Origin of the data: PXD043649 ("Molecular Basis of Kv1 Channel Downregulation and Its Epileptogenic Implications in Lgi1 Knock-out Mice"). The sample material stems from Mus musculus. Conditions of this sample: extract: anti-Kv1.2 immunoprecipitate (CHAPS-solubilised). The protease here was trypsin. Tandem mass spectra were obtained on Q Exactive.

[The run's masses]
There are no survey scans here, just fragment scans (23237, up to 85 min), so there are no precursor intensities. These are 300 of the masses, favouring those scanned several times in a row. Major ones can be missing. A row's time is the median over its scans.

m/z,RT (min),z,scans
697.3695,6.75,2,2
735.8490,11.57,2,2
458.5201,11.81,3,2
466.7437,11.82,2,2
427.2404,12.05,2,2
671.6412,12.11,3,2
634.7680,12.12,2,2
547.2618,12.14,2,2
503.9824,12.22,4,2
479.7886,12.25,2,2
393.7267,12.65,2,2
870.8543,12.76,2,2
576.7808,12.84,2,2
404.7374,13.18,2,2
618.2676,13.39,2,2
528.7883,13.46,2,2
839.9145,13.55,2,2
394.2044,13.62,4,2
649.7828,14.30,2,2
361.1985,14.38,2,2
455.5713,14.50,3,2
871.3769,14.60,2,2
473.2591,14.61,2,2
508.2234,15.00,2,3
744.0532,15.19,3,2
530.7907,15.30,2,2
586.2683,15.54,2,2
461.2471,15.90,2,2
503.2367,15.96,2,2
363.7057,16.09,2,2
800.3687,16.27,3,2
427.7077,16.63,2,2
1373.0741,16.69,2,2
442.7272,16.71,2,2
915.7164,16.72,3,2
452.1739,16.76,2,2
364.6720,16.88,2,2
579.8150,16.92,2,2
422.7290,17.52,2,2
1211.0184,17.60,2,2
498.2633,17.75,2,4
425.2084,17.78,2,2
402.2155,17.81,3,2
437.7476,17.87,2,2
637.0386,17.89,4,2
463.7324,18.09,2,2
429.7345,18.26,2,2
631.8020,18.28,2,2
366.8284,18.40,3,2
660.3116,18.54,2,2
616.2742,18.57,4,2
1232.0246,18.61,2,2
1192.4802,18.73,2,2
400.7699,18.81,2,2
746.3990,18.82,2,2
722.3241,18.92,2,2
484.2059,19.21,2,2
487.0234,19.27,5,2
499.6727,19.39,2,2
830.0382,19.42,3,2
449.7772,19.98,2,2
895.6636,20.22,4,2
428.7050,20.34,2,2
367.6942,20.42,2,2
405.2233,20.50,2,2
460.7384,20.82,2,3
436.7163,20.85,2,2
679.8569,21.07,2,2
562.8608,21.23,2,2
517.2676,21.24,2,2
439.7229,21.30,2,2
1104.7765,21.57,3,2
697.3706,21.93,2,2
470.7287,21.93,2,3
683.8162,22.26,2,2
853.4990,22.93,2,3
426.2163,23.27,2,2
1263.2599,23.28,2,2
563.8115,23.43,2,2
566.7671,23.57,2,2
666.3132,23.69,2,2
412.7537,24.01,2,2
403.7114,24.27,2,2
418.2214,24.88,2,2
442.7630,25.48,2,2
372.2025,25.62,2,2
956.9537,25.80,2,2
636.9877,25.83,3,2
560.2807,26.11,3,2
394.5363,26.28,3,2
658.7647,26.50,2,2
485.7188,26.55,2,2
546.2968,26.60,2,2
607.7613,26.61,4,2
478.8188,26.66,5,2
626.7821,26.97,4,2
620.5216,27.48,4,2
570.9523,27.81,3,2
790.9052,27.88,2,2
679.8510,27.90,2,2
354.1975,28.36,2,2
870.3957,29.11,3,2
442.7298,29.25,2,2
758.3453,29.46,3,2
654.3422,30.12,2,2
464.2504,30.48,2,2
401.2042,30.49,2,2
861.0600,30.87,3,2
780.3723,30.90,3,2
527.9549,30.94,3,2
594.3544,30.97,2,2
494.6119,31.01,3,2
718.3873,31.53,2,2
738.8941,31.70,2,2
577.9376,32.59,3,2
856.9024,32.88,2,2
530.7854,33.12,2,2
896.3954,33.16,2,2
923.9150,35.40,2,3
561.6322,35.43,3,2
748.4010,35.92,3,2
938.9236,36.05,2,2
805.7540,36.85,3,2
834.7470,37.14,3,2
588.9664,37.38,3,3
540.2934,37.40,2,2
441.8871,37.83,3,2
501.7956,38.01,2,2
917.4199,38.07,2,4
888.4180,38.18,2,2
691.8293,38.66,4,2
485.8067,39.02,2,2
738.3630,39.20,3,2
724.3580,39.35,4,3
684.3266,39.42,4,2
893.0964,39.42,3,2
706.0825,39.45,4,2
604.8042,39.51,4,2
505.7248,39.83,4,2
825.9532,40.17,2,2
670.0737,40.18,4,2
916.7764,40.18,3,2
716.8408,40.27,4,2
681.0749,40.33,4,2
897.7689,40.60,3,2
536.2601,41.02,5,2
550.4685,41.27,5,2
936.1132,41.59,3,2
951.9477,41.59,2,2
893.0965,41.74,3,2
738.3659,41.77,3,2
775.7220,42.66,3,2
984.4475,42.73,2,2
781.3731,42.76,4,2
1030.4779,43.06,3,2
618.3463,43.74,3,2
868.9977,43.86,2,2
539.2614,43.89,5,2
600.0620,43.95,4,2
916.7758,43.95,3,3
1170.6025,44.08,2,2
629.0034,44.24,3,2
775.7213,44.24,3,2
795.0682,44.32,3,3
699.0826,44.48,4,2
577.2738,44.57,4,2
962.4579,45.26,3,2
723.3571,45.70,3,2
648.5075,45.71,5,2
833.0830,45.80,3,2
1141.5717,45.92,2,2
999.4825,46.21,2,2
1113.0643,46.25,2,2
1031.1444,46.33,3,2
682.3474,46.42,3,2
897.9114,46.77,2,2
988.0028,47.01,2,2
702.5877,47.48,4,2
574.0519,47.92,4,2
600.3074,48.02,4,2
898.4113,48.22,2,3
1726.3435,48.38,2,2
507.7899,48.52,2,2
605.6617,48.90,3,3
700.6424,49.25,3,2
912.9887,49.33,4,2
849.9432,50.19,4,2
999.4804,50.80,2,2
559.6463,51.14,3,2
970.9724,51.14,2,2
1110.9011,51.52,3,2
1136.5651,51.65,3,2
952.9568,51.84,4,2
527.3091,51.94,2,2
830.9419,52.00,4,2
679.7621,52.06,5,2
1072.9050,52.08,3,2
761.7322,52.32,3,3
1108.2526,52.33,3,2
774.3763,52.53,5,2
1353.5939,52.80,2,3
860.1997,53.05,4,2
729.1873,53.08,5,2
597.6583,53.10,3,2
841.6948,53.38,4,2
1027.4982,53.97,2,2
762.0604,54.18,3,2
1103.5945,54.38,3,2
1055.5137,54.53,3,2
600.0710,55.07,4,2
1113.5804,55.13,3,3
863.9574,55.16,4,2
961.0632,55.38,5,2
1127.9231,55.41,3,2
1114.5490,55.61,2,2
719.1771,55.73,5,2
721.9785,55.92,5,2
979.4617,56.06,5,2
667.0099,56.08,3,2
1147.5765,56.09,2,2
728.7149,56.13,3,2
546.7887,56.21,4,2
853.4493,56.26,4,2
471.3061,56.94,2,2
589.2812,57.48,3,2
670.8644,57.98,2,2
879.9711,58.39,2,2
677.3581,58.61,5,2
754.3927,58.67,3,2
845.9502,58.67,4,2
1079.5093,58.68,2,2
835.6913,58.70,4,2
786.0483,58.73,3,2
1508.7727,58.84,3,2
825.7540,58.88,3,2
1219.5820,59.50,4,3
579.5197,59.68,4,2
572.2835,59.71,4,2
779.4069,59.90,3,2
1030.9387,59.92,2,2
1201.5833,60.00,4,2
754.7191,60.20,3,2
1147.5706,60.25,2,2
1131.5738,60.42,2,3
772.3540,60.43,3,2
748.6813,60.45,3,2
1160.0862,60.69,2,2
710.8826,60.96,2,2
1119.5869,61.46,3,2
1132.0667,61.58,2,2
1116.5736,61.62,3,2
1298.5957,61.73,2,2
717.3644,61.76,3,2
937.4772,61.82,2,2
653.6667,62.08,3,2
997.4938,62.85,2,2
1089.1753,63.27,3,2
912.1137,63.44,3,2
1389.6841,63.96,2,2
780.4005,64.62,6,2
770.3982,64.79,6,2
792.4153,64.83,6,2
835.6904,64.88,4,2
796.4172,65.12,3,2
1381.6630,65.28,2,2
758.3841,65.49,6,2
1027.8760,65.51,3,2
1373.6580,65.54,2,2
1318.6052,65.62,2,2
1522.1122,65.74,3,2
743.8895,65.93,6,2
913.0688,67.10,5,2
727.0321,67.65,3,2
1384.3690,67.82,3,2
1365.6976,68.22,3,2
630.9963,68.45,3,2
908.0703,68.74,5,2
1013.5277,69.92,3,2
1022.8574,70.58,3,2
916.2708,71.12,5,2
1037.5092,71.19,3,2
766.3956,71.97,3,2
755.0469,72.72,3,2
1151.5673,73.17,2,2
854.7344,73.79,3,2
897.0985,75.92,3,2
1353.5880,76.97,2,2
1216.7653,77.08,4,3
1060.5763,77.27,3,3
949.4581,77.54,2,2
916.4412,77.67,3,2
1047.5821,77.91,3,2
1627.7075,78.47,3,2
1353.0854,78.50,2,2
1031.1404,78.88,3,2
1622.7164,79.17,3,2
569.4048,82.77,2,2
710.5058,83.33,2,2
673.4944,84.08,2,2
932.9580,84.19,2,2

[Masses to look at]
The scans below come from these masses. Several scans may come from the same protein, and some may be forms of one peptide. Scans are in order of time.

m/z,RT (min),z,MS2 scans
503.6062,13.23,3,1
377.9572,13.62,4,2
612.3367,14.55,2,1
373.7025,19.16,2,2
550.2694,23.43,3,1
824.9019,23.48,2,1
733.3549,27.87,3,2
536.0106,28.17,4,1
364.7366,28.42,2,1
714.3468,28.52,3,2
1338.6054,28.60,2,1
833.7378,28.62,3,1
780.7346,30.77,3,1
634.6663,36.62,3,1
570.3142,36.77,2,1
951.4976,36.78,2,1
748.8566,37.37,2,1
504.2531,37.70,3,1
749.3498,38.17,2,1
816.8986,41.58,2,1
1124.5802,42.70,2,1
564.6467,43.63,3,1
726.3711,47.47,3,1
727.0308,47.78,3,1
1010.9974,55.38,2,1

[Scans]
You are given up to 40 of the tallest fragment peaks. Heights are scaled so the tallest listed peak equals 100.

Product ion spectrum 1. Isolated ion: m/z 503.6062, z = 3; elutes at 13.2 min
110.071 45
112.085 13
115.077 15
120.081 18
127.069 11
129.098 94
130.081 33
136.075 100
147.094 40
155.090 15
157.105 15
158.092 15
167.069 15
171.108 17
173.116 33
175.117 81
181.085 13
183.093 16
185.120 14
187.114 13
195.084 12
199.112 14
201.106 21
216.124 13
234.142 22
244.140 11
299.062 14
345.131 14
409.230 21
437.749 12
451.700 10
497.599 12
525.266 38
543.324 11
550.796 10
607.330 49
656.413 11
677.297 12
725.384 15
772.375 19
Peaks accounted for:
- immonium H, 110.071
- immonium Y, 136.075
- y1-NH3, 158.092
- y1, 175.117
- y3, 409.230
- prec-H2O³⁺, 497.599
- b9²⁺, 550.796
- y5, 607.330
- b6-NH3, 772.375
Peptide call: ERRPSYLPTPHR
Certainty: 90%
From: Potassium voltage-gated channel subfamily A member 6 (Kcna6, Q61923)

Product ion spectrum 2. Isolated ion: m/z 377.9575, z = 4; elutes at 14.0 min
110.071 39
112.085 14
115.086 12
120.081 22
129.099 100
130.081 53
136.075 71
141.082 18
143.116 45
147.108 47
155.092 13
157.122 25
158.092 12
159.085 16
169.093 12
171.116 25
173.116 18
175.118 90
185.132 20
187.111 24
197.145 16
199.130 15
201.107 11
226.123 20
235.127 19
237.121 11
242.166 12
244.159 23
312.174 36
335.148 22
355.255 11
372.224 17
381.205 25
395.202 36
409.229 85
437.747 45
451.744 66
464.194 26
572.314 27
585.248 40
Peaks accounted for:
- immonium H, 110.071
- immonium R-NH3, 112.085
- immonium Y, 136.075
- y1-NH3, 158.092
- y1, 175.118
- y2, 312.174
- b6²⁺, 395.202
- y3, 409.229
- b7²⁺, 451.744
Peptide call: ERRPSYLPTPHR
Certainty: 90%
From: Potassium voltage-gated channel subfamily A member 6 (Kcna6, Q61923)

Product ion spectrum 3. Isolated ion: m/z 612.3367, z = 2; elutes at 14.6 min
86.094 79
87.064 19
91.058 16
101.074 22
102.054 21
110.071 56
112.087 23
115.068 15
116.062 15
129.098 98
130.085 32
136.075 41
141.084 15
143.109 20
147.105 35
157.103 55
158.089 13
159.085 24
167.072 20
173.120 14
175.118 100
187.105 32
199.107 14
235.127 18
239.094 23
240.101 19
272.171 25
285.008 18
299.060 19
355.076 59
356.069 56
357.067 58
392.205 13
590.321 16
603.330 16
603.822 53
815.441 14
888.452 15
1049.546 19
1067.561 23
Peaks accounted for:
- immonium L/I, 86.094
- immonium H, 110.071
- immonium R-NH3, 112.087
- immonium Y, 136.075
- y1, 175.118
- y3-NH3, 392.205
- prec-H2O²⁺, 603.330
- prec-NH3²⁺, 603.822
- b7, 815.441
- b9, 1049.546
- y9, 1067.561
Peptide call: RPSYLPTPHR
Certainty: 90%
From: Potassium voltage-gated channel subfamily A member 6 (Kcna6, Q61923)

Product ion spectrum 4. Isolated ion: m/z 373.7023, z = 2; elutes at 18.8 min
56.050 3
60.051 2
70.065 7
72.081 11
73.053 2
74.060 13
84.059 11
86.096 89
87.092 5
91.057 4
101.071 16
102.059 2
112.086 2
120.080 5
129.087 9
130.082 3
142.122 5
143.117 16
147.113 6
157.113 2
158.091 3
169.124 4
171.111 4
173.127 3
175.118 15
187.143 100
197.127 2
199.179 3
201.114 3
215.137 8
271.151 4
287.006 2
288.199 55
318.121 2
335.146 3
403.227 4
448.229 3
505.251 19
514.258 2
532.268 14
Peaks accounted for:
- immonium L/I, 86.096
- a2, 101.071
- immonium R-NH3, 112.086
- y1-NH3, 158.091
- y1, 175.118
- y2-NH3, 318.121
- y2, 335.146
- y3, 448.229
- y4, 505.251
Peptide call: AGLGLC[+57.0215]R
Certainty: 95%
From: EPM2A-interacting protein 1 (Epm2aip1, Q8VEH5)

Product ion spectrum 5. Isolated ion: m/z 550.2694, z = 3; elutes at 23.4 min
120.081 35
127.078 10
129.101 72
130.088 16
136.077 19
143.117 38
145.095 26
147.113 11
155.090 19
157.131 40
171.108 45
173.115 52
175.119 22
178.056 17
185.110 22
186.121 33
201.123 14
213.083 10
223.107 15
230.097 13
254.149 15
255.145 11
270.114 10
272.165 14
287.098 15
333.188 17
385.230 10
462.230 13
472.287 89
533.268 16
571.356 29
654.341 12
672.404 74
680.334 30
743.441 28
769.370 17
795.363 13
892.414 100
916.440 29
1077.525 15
Peaks accounted for:
- immonium F, 120.081
- a2, 145.095
- y1, 175.119
- y4-NH3²⁺, 223.107
- int(DNG), 287.098
- y3, 333.188
- y4, 462.230
- y5, 533.268
- y6, 680.334
- y7, 795.363
- y8, 892.414
- y10, 1077.525
Peptide call: ATDNGLGKPDFAEASR
Certainty: 99%
From: Potassium voltage-gated channel subfamily A member 6 (Kcna6, Q61923)

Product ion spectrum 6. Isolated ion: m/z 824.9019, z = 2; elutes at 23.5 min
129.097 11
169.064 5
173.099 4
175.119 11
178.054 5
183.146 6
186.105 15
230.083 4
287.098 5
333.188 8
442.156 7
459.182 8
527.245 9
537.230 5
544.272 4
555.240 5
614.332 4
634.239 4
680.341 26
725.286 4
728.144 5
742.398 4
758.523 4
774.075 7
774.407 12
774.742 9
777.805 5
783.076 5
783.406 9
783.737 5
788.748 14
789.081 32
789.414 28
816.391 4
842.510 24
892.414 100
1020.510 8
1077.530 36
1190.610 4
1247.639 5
Same neutral mass as scan 5, at another charge and at about the same time. The peaks in common include that scan's y1, y3, y6, y8 and y10.
Peaks accounted for:
- y1, 175.119
- int(DNG), 287.098
- y3, 333.188
- b5-NH3, 442.156
- b5, 459.182
- b6-NH3, 555.240
- y6, 680.341
- prec-NH3²⁺, 816.391
- y8, 892.414
- y9, 1020.510
- y10, 1077.530
- y11, 1190.610
- y12, 1247.639
Peptide call: ATDNGLGKPDFAEASR
Certainty: 99%
From: Potassium voltage-gated channel subfamily A member 6 (Kcna6, Q61923)

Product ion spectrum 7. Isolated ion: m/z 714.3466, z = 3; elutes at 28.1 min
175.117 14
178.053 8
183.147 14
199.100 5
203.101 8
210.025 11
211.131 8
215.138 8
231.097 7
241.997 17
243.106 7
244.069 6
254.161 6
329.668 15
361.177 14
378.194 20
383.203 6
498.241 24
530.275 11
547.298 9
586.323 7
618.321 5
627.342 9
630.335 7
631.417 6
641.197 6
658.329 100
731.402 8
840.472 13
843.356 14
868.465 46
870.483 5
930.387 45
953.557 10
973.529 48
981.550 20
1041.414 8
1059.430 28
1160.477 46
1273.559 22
Peaks accounted for:
- y1, 175.117
- int(TE-CO), 203.101
- int(LT), 215.138
- int(TE), 231.097
- b2, 254.161
- b5²⁺, 329.668
- b6²⁺, 378.194
- b3, 383.203
- y4, 498.241
- b4, 530.275
- a5, 630.335
- b5, 658.329
- a7, 840.472
- y7, 843.356
- b7, 868.465
- y8, 930.387
- a8, 953.557
- b8, 981.550
- y9-H2O, 1041.414
- y9, 1059.430
- y10, 1160.477
- y11, 1273.559
Peptide call: RPEFQPLLTESESEHGER
Certainty: 99%
From: EPM2A-interacting protein 1 (Epm2aip1, Q8VEH5)

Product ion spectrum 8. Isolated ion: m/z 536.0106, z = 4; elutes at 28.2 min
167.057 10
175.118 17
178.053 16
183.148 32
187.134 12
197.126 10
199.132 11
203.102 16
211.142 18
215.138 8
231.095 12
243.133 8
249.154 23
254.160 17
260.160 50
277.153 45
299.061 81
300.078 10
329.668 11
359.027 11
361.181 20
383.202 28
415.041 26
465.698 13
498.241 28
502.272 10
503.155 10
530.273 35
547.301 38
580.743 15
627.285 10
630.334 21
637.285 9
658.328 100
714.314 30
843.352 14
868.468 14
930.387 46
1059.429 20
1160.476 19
Same neutral mass as scan 7, at another charge and at about the same time. Shared peaks include scan 7's b5²⁺, b7, y1, y4, y7, y8, y9 and y10.
Peaks accounted for:
- y1, 175.118
- int(PL-CO), 183.148
- int(TE-CO), 203.102
- int(PL), 211.142
- int(LT), 215.138
- int(TE), 231.095
- b2, 254.160
- b5²⁺, 329.668
- y3, 361.181
- b3, 383.202
- y8²⁺, 465.698
- y4, 498.241
- a4, 502.272
- b4, 530.273
- y10²⁺, 580.743
- y5, 627.285
- a5, 630.334
- y11²⁺, 637.285
- b5, 658.328
- y6, 714.314
- y7, 843.352
- b7, 868.468
- y8, 930.387
- y9, 1059.429
- y10, 1160.476
Peptide call: RPEFQPLLTESESEHGER
Certainty: 99%
From: EPM2A-interacting protein 1 (Epm2aip1, Q8VEH5)

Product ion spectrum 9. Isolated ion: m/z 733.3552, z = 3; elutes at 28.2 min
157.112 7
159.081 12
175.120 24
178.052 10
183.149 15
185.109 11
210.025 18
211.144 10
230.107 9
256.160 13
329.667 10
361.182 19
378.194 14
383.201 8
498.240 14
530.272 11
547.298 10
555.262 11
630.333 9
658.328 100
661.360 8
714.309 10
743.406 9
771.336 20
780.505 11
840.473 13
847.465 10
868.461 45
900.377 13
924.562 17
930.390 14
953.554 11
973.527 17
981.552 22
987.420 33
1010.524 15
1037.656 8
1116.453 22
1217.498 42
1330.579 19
Peaks accounted for:
- y1, 175.120
- int(PL-CO), 183.149
- int(PL), 211.144
- b5²⁺, 329.667
- y3, 361.182
- b6²⁺, 378.194
- b3, 383.201
- y4, 498.240
- b4, 530.272
- a5, 630.333
- b5, 658.328
- y6, 771.336
- a7, 840.473
- b7, 868.461
- y7, 900.377
- a8, 953.554
- b8, 981.552
- y8, 987.420
- y9, 1116.453
- y10, 1217.498
- y11, 1330.579
Peptide call: RPEFQPLLTESESE[+57.0215]HGER
Certainty: 35%
Could also be: RPEFQPLLTESESEH[+57.0215]GER (25%); RPEFQPLLTESE[+57.0215]SEHGER (10%)
From: EPM2A-interacting protein 1 (Epm2aip1, Q8VEH5), if the peptide is right

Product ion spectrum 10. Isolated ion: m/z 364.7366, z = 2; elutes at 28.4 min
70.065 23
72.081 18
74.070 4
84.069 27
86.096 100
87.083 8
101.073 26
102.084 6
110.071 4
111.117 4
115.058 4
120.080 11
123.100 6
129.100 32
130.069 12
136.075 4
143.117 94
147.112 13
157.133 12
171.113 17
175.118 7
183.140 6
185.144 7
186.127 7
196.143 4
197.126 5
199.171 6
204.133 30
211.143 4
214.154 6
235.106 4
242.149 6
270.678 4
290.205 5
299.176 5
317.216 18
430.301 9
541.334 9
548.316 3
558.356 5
Peaks accounted for:
- immonium L/I, 86.096
- y1-H2O, 129.100
- a2, 143.117
- y1, 147.112
- b2, 171.113
- y2, 204.133
- int(LQ-CO), 214.154
- int(LQ), 242.149
- y3, 317.216
- y4, 430.301
- y5-NH3, 541.334
- y5, 558.356
Peptide call: GLQILGK
Certainty: 98%
From: Potassium voltage-gated channel subfamily A member 6 (Kcna6, Q61923) (or a close relative)

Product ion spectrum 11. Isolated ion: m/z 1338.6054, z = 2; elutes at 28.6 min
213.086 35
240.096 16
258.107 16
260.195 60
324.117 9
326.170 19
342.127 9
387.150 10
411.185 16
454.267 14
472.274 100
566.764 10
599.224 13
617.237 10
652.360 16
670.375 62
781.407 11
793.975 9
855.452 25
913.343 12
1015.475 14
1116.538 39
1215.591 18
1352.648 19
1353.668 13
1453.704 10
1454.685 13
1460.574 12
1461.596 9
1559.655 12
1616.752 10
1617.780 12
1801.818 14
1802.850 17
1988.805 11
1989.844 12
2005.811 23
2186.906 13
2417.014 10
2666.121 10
Peaks accounted for:
- b2-H2O, 213.086
- int(EQ-H2O), 240.096
- int(EQ), 258.107
- y2, 260.195
- int(PDL), 326.170
- b3-H2O, 342.127
- int(EQE), 387.150
- int(PTPD), 411.185
- y4-H2O, 454.267
- y4, 472.274
- b5-H2O, 599.224
- b5, 617.237
- y6-H2O, 652.360
- y6, 670.375
- y7-NH3, 781.407
- y8, 855.452
- b8-H2O, 913.343
- y9, 1015.475
- y10, 1116.538
- y11, 1215.591
- y12, 1352.648
- y13, 1453.704
- b12, 1460.574
- b13, 1559.655
- y14, 1616.752
- y16, 1801.818
- b17-NH3, 1988.805
- b17, 2005.811
- b19-NH3, 2186.906
Peptide call: ETEQEEQGQYTHVTC[+57.0215]GQPTPDLK as its M+1 isotope
Certainty: 99%
From: Potassium voltage-gated channel subfamily A member 6 (Kcna6, Q61923)

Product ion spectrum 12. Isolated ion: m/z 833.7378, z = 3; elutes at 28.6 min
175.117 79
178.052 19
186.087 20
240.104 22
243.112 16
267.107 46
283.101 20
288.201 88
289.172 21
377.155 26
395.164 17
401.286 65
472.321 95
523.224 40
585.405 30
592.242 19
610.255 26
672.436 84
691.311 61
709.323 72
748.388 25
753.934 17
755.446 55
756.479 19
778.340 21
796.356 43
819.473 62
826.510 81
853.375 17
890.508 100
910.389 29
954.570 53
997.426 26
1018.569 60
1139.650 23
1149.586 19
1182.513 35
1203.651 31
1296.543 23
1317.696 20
Peaks accounted for:
- y1, 175.117
- int(GQ), 186.087
- b2, 267.107
- y2, 288.201
- b3-H2O, 377.155
- b3, 395.164
- y3, 401.286
- y4, 472.321
- b4, 523.224
- y5, 585.405
- b5-H2O, 592.242
- b5, 610.255
- y6, 672.436
- b6-H2O, 691.311
- b6, 709.323
- b7-H2O, 778.340
- b7, 796.356
- y7, 819.473
- y8-CH4SO, 826.510
- b8, 853.375
- y8, 890.508
- b9, 910.389
- y9-CH4SO, 954.570
- b10, 997.426
- y9, 1018.569
- y11-CH4SO, 1139.650
- b12, 1182.513
- y11, 1203.651
- b13, 1296.543
- y12, 1317.696
Peptide call: HEQQSVSGGSGQNGQQAM[+15.9949]SLAILR
Certainty: 99%
From: Potassium voltage-gated channel subfamily A member 6 (Kcna6, Q61923)

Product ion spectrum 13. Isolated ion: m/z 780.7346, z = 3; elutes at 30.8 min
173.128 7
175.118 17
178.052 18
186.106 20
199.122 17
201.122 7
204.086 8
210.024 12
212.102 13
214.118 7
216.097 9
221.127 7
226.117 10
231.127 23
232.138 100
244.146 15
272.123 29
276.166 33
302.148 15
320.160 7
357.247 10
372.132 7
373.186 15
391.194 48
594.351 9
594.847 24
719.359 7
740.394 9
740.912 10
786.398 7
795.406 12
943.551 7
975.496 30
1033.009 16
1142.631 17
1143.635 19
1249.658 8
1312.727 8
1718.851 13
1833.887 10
Peaks accounted for: no ion series assigned
Peptide call: no peptide assigned

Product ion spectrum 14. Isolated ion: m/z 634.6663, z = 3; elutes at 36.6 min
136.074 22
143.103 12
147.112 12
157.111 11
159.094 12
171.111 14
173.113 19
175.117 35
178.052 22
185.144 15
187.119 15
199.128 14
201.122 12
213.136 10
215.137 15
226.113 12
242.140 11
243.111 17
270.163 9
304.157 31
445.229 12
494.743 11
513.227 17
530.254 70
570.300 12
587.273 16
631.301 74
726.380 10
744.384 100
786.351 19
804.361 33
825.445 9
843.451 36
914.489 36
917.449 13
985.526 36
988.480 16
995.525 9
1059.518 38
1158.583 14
Peaks accounted for:
- int(AV), 171.111
- y1, 175.117
- int(SL), 201.122
- int(LT), 215.137
- y2, 304.157
- b9²⁺, 494.743
- y4-NH3, 513.227
- y4, 530.254
- b5, 570.300
- y5, 631.301
- y6-H2O, 726.380
- y6, 744.384
- b7-H2O, 786.351
- b7, 804.361
- y7-H2O, 825.445
- y7, 843.451
- y8, 914.489
- b8, 917.449
- y9, 985.526
- b9, 988.480
- b10-CH4SO, 995.525
- b10, 1059.518
- b11, 1158.583
Peptide call: LRQGDM[+15.9949]SLAAVLTPEER
Certainty: 99%
From: EPM2A-interacting protein 1 (Epm2aip1, Q8VEH5)

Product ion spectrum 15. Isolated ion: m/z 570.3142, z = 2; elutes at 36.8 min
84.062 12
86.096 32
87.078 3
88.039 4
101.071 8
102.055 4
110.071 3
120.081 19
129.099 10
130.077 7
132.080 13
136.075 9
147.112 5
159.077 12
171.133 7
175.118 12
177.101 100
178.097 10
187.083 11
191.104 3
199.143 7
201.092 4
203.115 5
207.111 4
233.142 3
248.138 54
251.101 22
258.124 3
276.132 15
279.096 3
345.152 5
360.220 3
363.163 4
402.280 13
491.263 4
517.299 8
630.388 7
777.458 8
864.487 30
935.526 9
Peaks accounted for:
- immonium L/I, 86.096
- immonium D, 88.039
- immonium Q, 101.071
- immonium F, 120.081
- y1, 175.118
- a2, 248.138
- b2-H2O, 258.124
- b2, 276.132
- b3-H2O, 345.152
- b3, 363.163
- y3, 402.280
- y4, 517.299
- y5, 630.388
- y6, 777.458
- y7, 864.487
Peptide call: FQSFIDVKR
Certainty: 45%
Could also be: FSQFIDVKR (25%)

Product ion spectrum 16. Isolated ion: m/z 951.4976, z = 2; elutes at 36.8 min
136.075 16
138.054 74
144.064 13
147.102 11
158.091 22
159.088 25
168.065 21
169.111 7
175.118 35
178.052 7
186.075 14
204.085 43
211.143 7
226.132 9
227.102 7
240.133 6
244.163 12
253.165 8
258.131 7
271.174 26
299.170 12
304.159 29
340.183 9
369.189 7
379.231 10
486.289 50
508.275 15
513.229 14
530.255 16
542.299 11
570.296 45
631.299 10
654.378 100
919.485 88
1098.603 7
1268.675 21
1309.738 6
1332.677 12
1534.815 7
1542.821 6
The same neutral mass as scan 14, at another charge and at about the same time. The peaks in common include that scan's b5, y1, y2, y4 and y5.
Peaks accounted for:
- y1-NH3, 158.091
- y1, 175.118
- b2-NH3, 253.165
- y2, 304.159
- y4-NH3, 513.229
- y4, 530.255
- a5, 542.299
- b5, 570.296
- y5, 631.299
- prec-CH4SO²⁺, 919.485
- y10, 1098.603
- y12-CH4SO, 1268.675
- y12, 1332.677
- b15-CH4SO, 1534.815
Peptide call: LRQGDM[+15.9949]SLAAVLTPEER
Certainty: 90%
From: EPM2A-interacting protein 1 (Epm2aip1, Q8VEH5)

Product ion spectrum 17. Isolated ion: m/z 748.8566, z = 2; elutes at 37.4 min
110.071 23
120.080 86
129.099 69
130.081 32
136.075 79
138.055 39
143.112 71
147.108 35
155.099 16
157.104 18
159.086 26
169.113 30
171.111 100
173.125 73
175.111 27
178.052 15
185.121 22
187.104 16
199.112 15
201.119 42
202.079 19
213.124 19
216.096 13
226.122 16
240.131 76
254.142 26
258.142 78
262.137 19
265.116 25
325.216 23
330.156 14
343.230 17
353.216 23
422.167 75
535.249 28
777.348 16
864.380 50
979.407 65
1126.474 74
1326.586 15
Peaks accounted for:
- immonium F, 120.080
- b2, 171.111
- int(SN), 202.079
- b3-H2O, 240.131
- b3, 258.142
- y2, 262.137
- b4-H2O, 353.216
- y3, 422.167
- y4, 535.249
- y6, 777.348
- y7, 864.380
- y8, 979.407
- y9, 1126.474
- y11, 1326.586
Peptide call: VASLFDSNQIC[+57.0215]DK
Certainty: 99%
From: EPM2A-interacting protein 1 (Epm2aip1, Q8VEH5)

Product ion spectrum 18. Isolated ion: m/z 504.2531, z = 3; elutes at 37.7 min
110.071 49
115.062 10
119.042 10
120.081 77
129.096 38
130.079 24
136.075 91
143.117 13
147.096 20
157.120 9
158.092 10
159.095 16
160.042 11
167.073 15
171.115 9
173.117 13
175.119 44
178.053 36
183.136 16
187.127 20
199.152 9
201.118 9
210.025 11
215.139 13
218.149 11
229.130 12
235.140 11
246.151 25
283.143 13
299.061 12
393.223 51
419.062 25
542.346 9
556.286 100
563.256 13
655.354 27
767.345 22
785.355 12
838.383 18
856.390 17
Peaks accounted for:
- immonium H, 110.071
- immonium F, 120.081
- immonium Y, 136.075
- y1-NH3, 158.092
- y1, 175.119
- a2, 215.139
- y2-NH3, 229.130
- y3, 393.223
- y4, 556.286
- b6-H2O, 563.256
- y5, 655.354
- b8-H2O, 767.345
- b8, 785.355
- b9-H2O, 838.383
- b9, 856.390
Peptide call: EIGHGSFGAVYFAR
Certainty: 90%
From: Serine/threonine-protein kinase TAO1 (Taok1, Q5F2E8) (or a close relative)

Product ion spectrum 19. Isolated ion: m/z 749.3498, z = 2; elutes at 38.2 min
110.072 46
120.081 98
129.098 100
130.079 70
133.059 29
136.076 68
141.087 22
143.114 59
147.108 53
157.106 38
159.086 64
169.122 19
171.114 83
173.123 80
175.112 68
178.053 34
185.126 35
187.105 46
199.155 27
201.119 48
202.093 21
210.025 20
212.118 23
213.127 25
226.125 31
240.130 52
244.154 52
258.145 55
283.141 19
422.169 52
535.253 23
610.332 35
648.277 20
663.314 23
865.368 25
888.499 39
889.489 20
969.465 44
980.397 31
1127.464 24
Against scan 17, this peptide measures about 0.99 Da heavier. Shared peaks include scan 17's b2, b3, y3 and y4. Shifted by that mass: that scan's y7 to 865.368, y8 to 980.397, y9 to 1127.464.
Peaks accounted for:
- immonium F, 120.081
- b2, 171.114
- b3, 258.145
- y3, 422.169
- y4, 535.253
- y5, 663.314
- y7, 865.368
- y8, 980.397
- y9, 1127.464
Peptide call: VASLFDSN[+0.9840]QIC[+57.0215]DK
Certainty: 95%
From: EPM2A-interacting protein 1 (Epm2aip1, Q8VEH5)

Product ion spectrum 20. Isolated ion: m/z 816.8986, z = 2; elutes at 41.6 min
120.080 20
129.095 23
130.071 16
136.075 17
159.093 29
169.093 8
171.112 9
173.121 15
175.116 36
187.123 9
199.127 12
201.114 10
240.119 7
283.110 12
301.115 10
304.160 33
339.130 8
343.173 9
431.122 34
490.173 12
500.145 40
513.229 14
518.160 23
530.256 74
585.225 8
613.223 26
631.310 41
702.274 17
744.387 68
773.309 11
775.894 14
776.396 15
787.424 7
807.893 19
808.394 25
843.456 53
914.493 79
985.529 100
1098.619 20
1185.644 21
Against scan 14, the neutral mass is about 269.19 Da lighter. The peaks in common include that scan's y1, y2, y4, y6, y7, y8 and y9. Moved by the same mass: that scan's b5 to 301.115 (b3 here).
Peaks accounted for:
- int(AV), 171.112
- y1, 175.116
- b3, 301.115
- y2, 304.160
- b4-NH3, 431.122
- y4-NH3, 513.229
- y4, 530.256
- b7-NH3, 702.274
- y6, 744.387
- b8-NH3, 773.309
- prec-H2O²⁺, 807.893
- prec-H2O²⁺ 13C, 808.394
- y7, 843.456
- y8, 914.493
- y9, 985.529
- y10, 1098.619
- y11, 1185.644
Peptide call: QGDM[+15.9949]SLAAVLTPEER
Certainty: 99%
From: EPM2A-interacting protein 1 (Epm2aip1, Q8VEH5)

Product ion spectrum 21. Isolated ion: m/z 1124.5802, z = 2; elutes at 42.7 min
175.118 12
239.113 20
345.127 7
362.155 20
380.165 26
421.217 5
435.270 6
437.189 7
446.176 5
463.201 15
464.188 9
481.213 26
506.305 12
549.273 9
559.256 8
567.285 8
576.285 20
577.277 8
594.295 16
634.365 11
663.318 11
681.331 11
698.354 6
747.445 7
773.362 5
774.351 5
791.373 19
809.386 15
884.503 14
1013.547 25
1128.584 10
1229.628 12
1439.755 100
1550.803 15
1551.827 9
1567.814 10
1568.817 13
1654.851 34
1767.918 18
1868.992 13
Peaks accounted for:
- y1, 175.118
- int(HT), 239.113
- b3-H2O, 362.155
- b3, 380.165
- y3, 435.270
- b4-H2O, 463.201
- b4-NH3, 464.188
- b4, 481.213
- y4, 506.305
- b5-H2O, 576.285
- b5-NH3, 577.277
- b5, 594.295
- y5, 634.365
- b6-H2O, 663.318
- b6, 681.331
- y6, 747.445
- b7-H2O, 791.373
- b7, 809.386
- y7, 884.503
- y8, 1013.547
- y9, 1128.584
- y10, 1229.628
- y12, 1439.755
- y13-NH3, 1550.803
- y13, 1567.814
- y13 13C, 1568.817
- y14, 1654.851
- y15, 1767.918
- y16, 1868.992
Peptide call: NQHTLSQPLTDEHLQALFR
Certainty: 99%
From: EPM2A-interacting protein 1 (Epm2aip1, Q8VEH5)

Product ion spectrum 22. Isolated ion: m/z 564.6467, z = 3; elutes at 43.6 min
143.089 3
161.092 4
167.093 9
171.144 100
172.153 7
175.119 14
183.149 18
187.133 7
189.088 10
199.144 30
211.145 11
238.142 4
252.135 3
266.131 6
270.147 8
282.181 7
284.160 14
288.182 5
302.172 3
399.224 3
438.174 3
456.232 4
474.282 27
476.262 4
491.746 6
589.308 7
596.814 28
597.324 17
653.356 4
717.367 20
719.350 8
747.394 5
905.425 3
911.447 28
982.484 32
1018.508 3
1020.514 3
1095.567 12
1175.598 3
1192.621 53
Peaks accounted for: no ion series assigned
Peptide call: unassigned

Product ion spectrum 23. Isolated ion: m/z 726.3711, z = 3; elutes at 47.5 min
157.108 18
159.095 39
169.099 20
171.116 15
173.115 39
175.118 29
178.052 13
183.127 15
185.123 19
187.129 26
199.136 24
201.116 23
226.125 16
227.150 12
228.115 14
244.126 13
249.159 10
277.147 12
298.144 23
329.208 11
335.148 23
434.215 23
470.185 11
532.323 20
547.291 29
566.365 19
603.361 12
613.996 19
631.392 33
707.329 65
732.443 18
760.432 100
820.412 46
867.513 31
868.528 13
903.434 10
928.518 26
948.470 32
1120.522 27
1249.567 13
Peaks accounted for:
- y1-H2O, 157.108
- y1, 175.118
- y2, 335.148
- y3, 434.215
- int(PAEGD), 470.185
- b4, 532.323
- b5, 631.392
- y5, 707.329
- b6, 760.432
- y6, 820.412
- b8, 928.518
- y8, 948.470
- y10, 1120.522
- y11, 1249.567
Peptide call: RYLVVEPAEGDGALC[+57.0215]LVC[+57.0215]R
Certainty: 99%
From: EPM2A-interacting protein 1 (Epm2aip1, Q8VEH5)

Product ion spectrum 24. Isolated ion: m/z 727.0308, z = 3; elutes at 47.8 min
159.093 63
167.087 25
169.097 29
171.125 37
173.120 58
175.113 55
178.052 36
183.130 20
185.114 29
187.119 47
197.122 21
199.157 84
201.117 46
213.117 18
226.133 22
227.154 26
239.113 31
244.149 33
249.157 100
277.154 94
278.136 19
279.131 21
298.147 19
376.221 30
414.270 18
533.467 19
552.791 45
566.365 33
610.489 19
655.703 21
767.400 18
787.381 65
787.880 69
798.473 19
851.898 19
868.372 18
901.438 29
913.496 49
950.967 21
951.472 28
Peaks accounted for:
- a2, 249.157
- b2, 277.154
- b3, 376.221
- y9²⁺, 552.791
- y14²⁺, 787.381
- y14²⁺ 13C, 787.880
- y15²⁺, 851.898
- y16²⁺, 901.438
- y17²⁺, 950.967
- y17²⁺ 13C, 951.472
Peptide call: YLVVEPAEGDGALC[+57.0215]LVC[+57.0215]RR as its M+2 isotope
Certainty: 90%
From: EPM2A-interacting protein 1 (Epm2aip1, Q8VEH5)

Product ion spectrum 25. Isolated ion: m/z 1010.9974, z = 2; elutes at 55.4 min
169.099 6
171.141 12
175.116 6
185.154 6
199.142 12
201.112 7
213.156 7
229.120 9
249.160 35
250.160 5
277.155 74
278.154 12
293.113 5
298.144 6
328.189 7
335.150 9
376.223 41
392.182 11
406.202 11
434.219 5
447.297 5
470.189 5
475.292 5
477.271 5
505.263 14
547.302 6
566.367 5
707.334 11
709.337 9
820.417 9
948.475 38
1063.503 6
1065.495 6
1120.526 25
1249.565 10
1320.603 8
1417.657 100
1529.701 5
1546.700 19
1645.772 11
Compared with scan 23, this peptide measures about 156.11 Da lighter. Shared peaks include scan 23's y2, y3, y5, y6, y8, y10 and y11. Shifted by that mass: scan 23's b5 to 475.292 (b4 here).
Peaks accounted for:
- int(PA), 169.099
- int(VE), 229.120
- a2, 249.160
- b2, 277.155
- int(VVE), 328.189
- y2, 335.150
- b3, 376.223
- y3, 434.219
- a4, 447.297
- int(PAEGD), 470.189
- b4, 475.292
- y4, 547.302
- y5, 707.334
- y13²⁺, 709.337
- y6, 820.417
- y8, 948.475
- y9, 1063.503
- y10, 1120.526
- y11, 1249.565
- y12, 1320.603
- y13, 1417.657
- y14, 1546.700
- y15, 1645.772
Peptide call: YLVVEPAEGDGALC[+57.0215]LVC[+57.0215]R
Certainty: 99%
From: EPM2A-interacting protein 1 (Epm2aip1, Q8VEH5)

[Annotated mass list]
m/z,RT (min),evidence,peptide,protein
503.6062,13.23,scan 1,ERRPSYLPTPHR,Kcna6
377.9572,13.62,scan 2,ERRPSYLPTPHR,Kcna6
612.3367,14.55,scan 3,RPSYLPTPHR,Kcna6
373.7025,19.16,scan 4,AGLGLC[+57.0215]R,Epm2aip1
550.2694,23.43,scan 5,ATDNGLGKPDFAEASR,Kcna6
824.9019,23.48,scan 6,ATDNGLGKPDFAEASR,Kcna6
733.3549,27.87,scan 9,RPEFQPLLTESESE[+57.0215]HGER (only a guess),"Epm2aip1, if the peptide is right"
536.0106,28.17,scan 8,RPEFQPLLTESESEHGER,Epm2aip1
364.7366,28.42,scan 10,GLQILGK,Kcna6 (or a close relative)
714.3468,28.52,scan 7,RPEFQPLLTESESEHGER,Epm2aip1
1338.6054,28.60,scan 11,ETEQEEQGQYTHVTC[+57.0215]GQPTPDLK as its M+1 isotope,Kcna6
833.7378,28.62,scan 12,HEQQSVSGGSGQNGQQAM[+15.9949]SLAILR,Kcna6
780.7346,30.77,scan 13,unknown,-
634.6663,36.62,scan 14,LRQGDM[+15.9949]SLAAVLTPEER,Epm2aip1
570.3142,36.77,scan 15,FQSFIDVKR (only a guess),-
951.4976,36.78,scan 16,LRQGDM[+15.9949]SLAAVLTPEER,Epm2aip1
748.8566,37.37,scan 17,VASLFDSNQIC[+57.0215]DK,Epm2aip1
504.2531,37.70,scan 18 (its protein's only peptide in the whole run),EIGHGSFGAVYFAR,Taok1 (or a close relative) (rests on one peptide)
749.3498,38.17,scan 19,VASLFDSN[+0.9840]QIC[+57.0215]DK,Epm2aip1
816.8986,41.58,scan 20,QGDM[+15.9949]SLAAVLTPEER,Epm2aip1
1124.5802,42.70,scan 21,NQHTLSQPLTDEHLQALFR,Epm2aip1
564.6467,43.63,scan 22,unknown,-
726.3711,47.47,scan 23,RYLVVEPAEGDGALC[+57.0215]LVC[+57.0215]R,Epm2aip1
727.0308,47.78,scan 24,YLVVEPAEGDGALC[+57.0215]LVC[+57.0215]RR as its M+2 isotope,Epm2aip1
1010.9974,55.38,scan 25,YLVVEPAEGDGALC[+57.0215]LVC[+57.0215]R,Epm2aip1

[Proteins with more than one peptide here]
- Scans 1, 2, 3, 5, 6, 10, 11 and 12: 6 peptides of Potassium voltage-gated channel subfamily A member 6 (Kcna6, Q61923). These scans cover residues 319-342, 361-367 and 468-518 of its 529 residues. 1 of the peptides could also come from a close relative.
- Scans 4, 7, 8, 14, 16, 17, 19, 20, 21, 23, 24 and 25: 9 peptides of EPM2A-interacting protein 1 (Epm2aip1, Q8VEH5). These scans cover residues 25-44, 81-97, 101-107, 316-333, 548-560 and 568-586 of its 606 residues. Scan 9 may belong here too.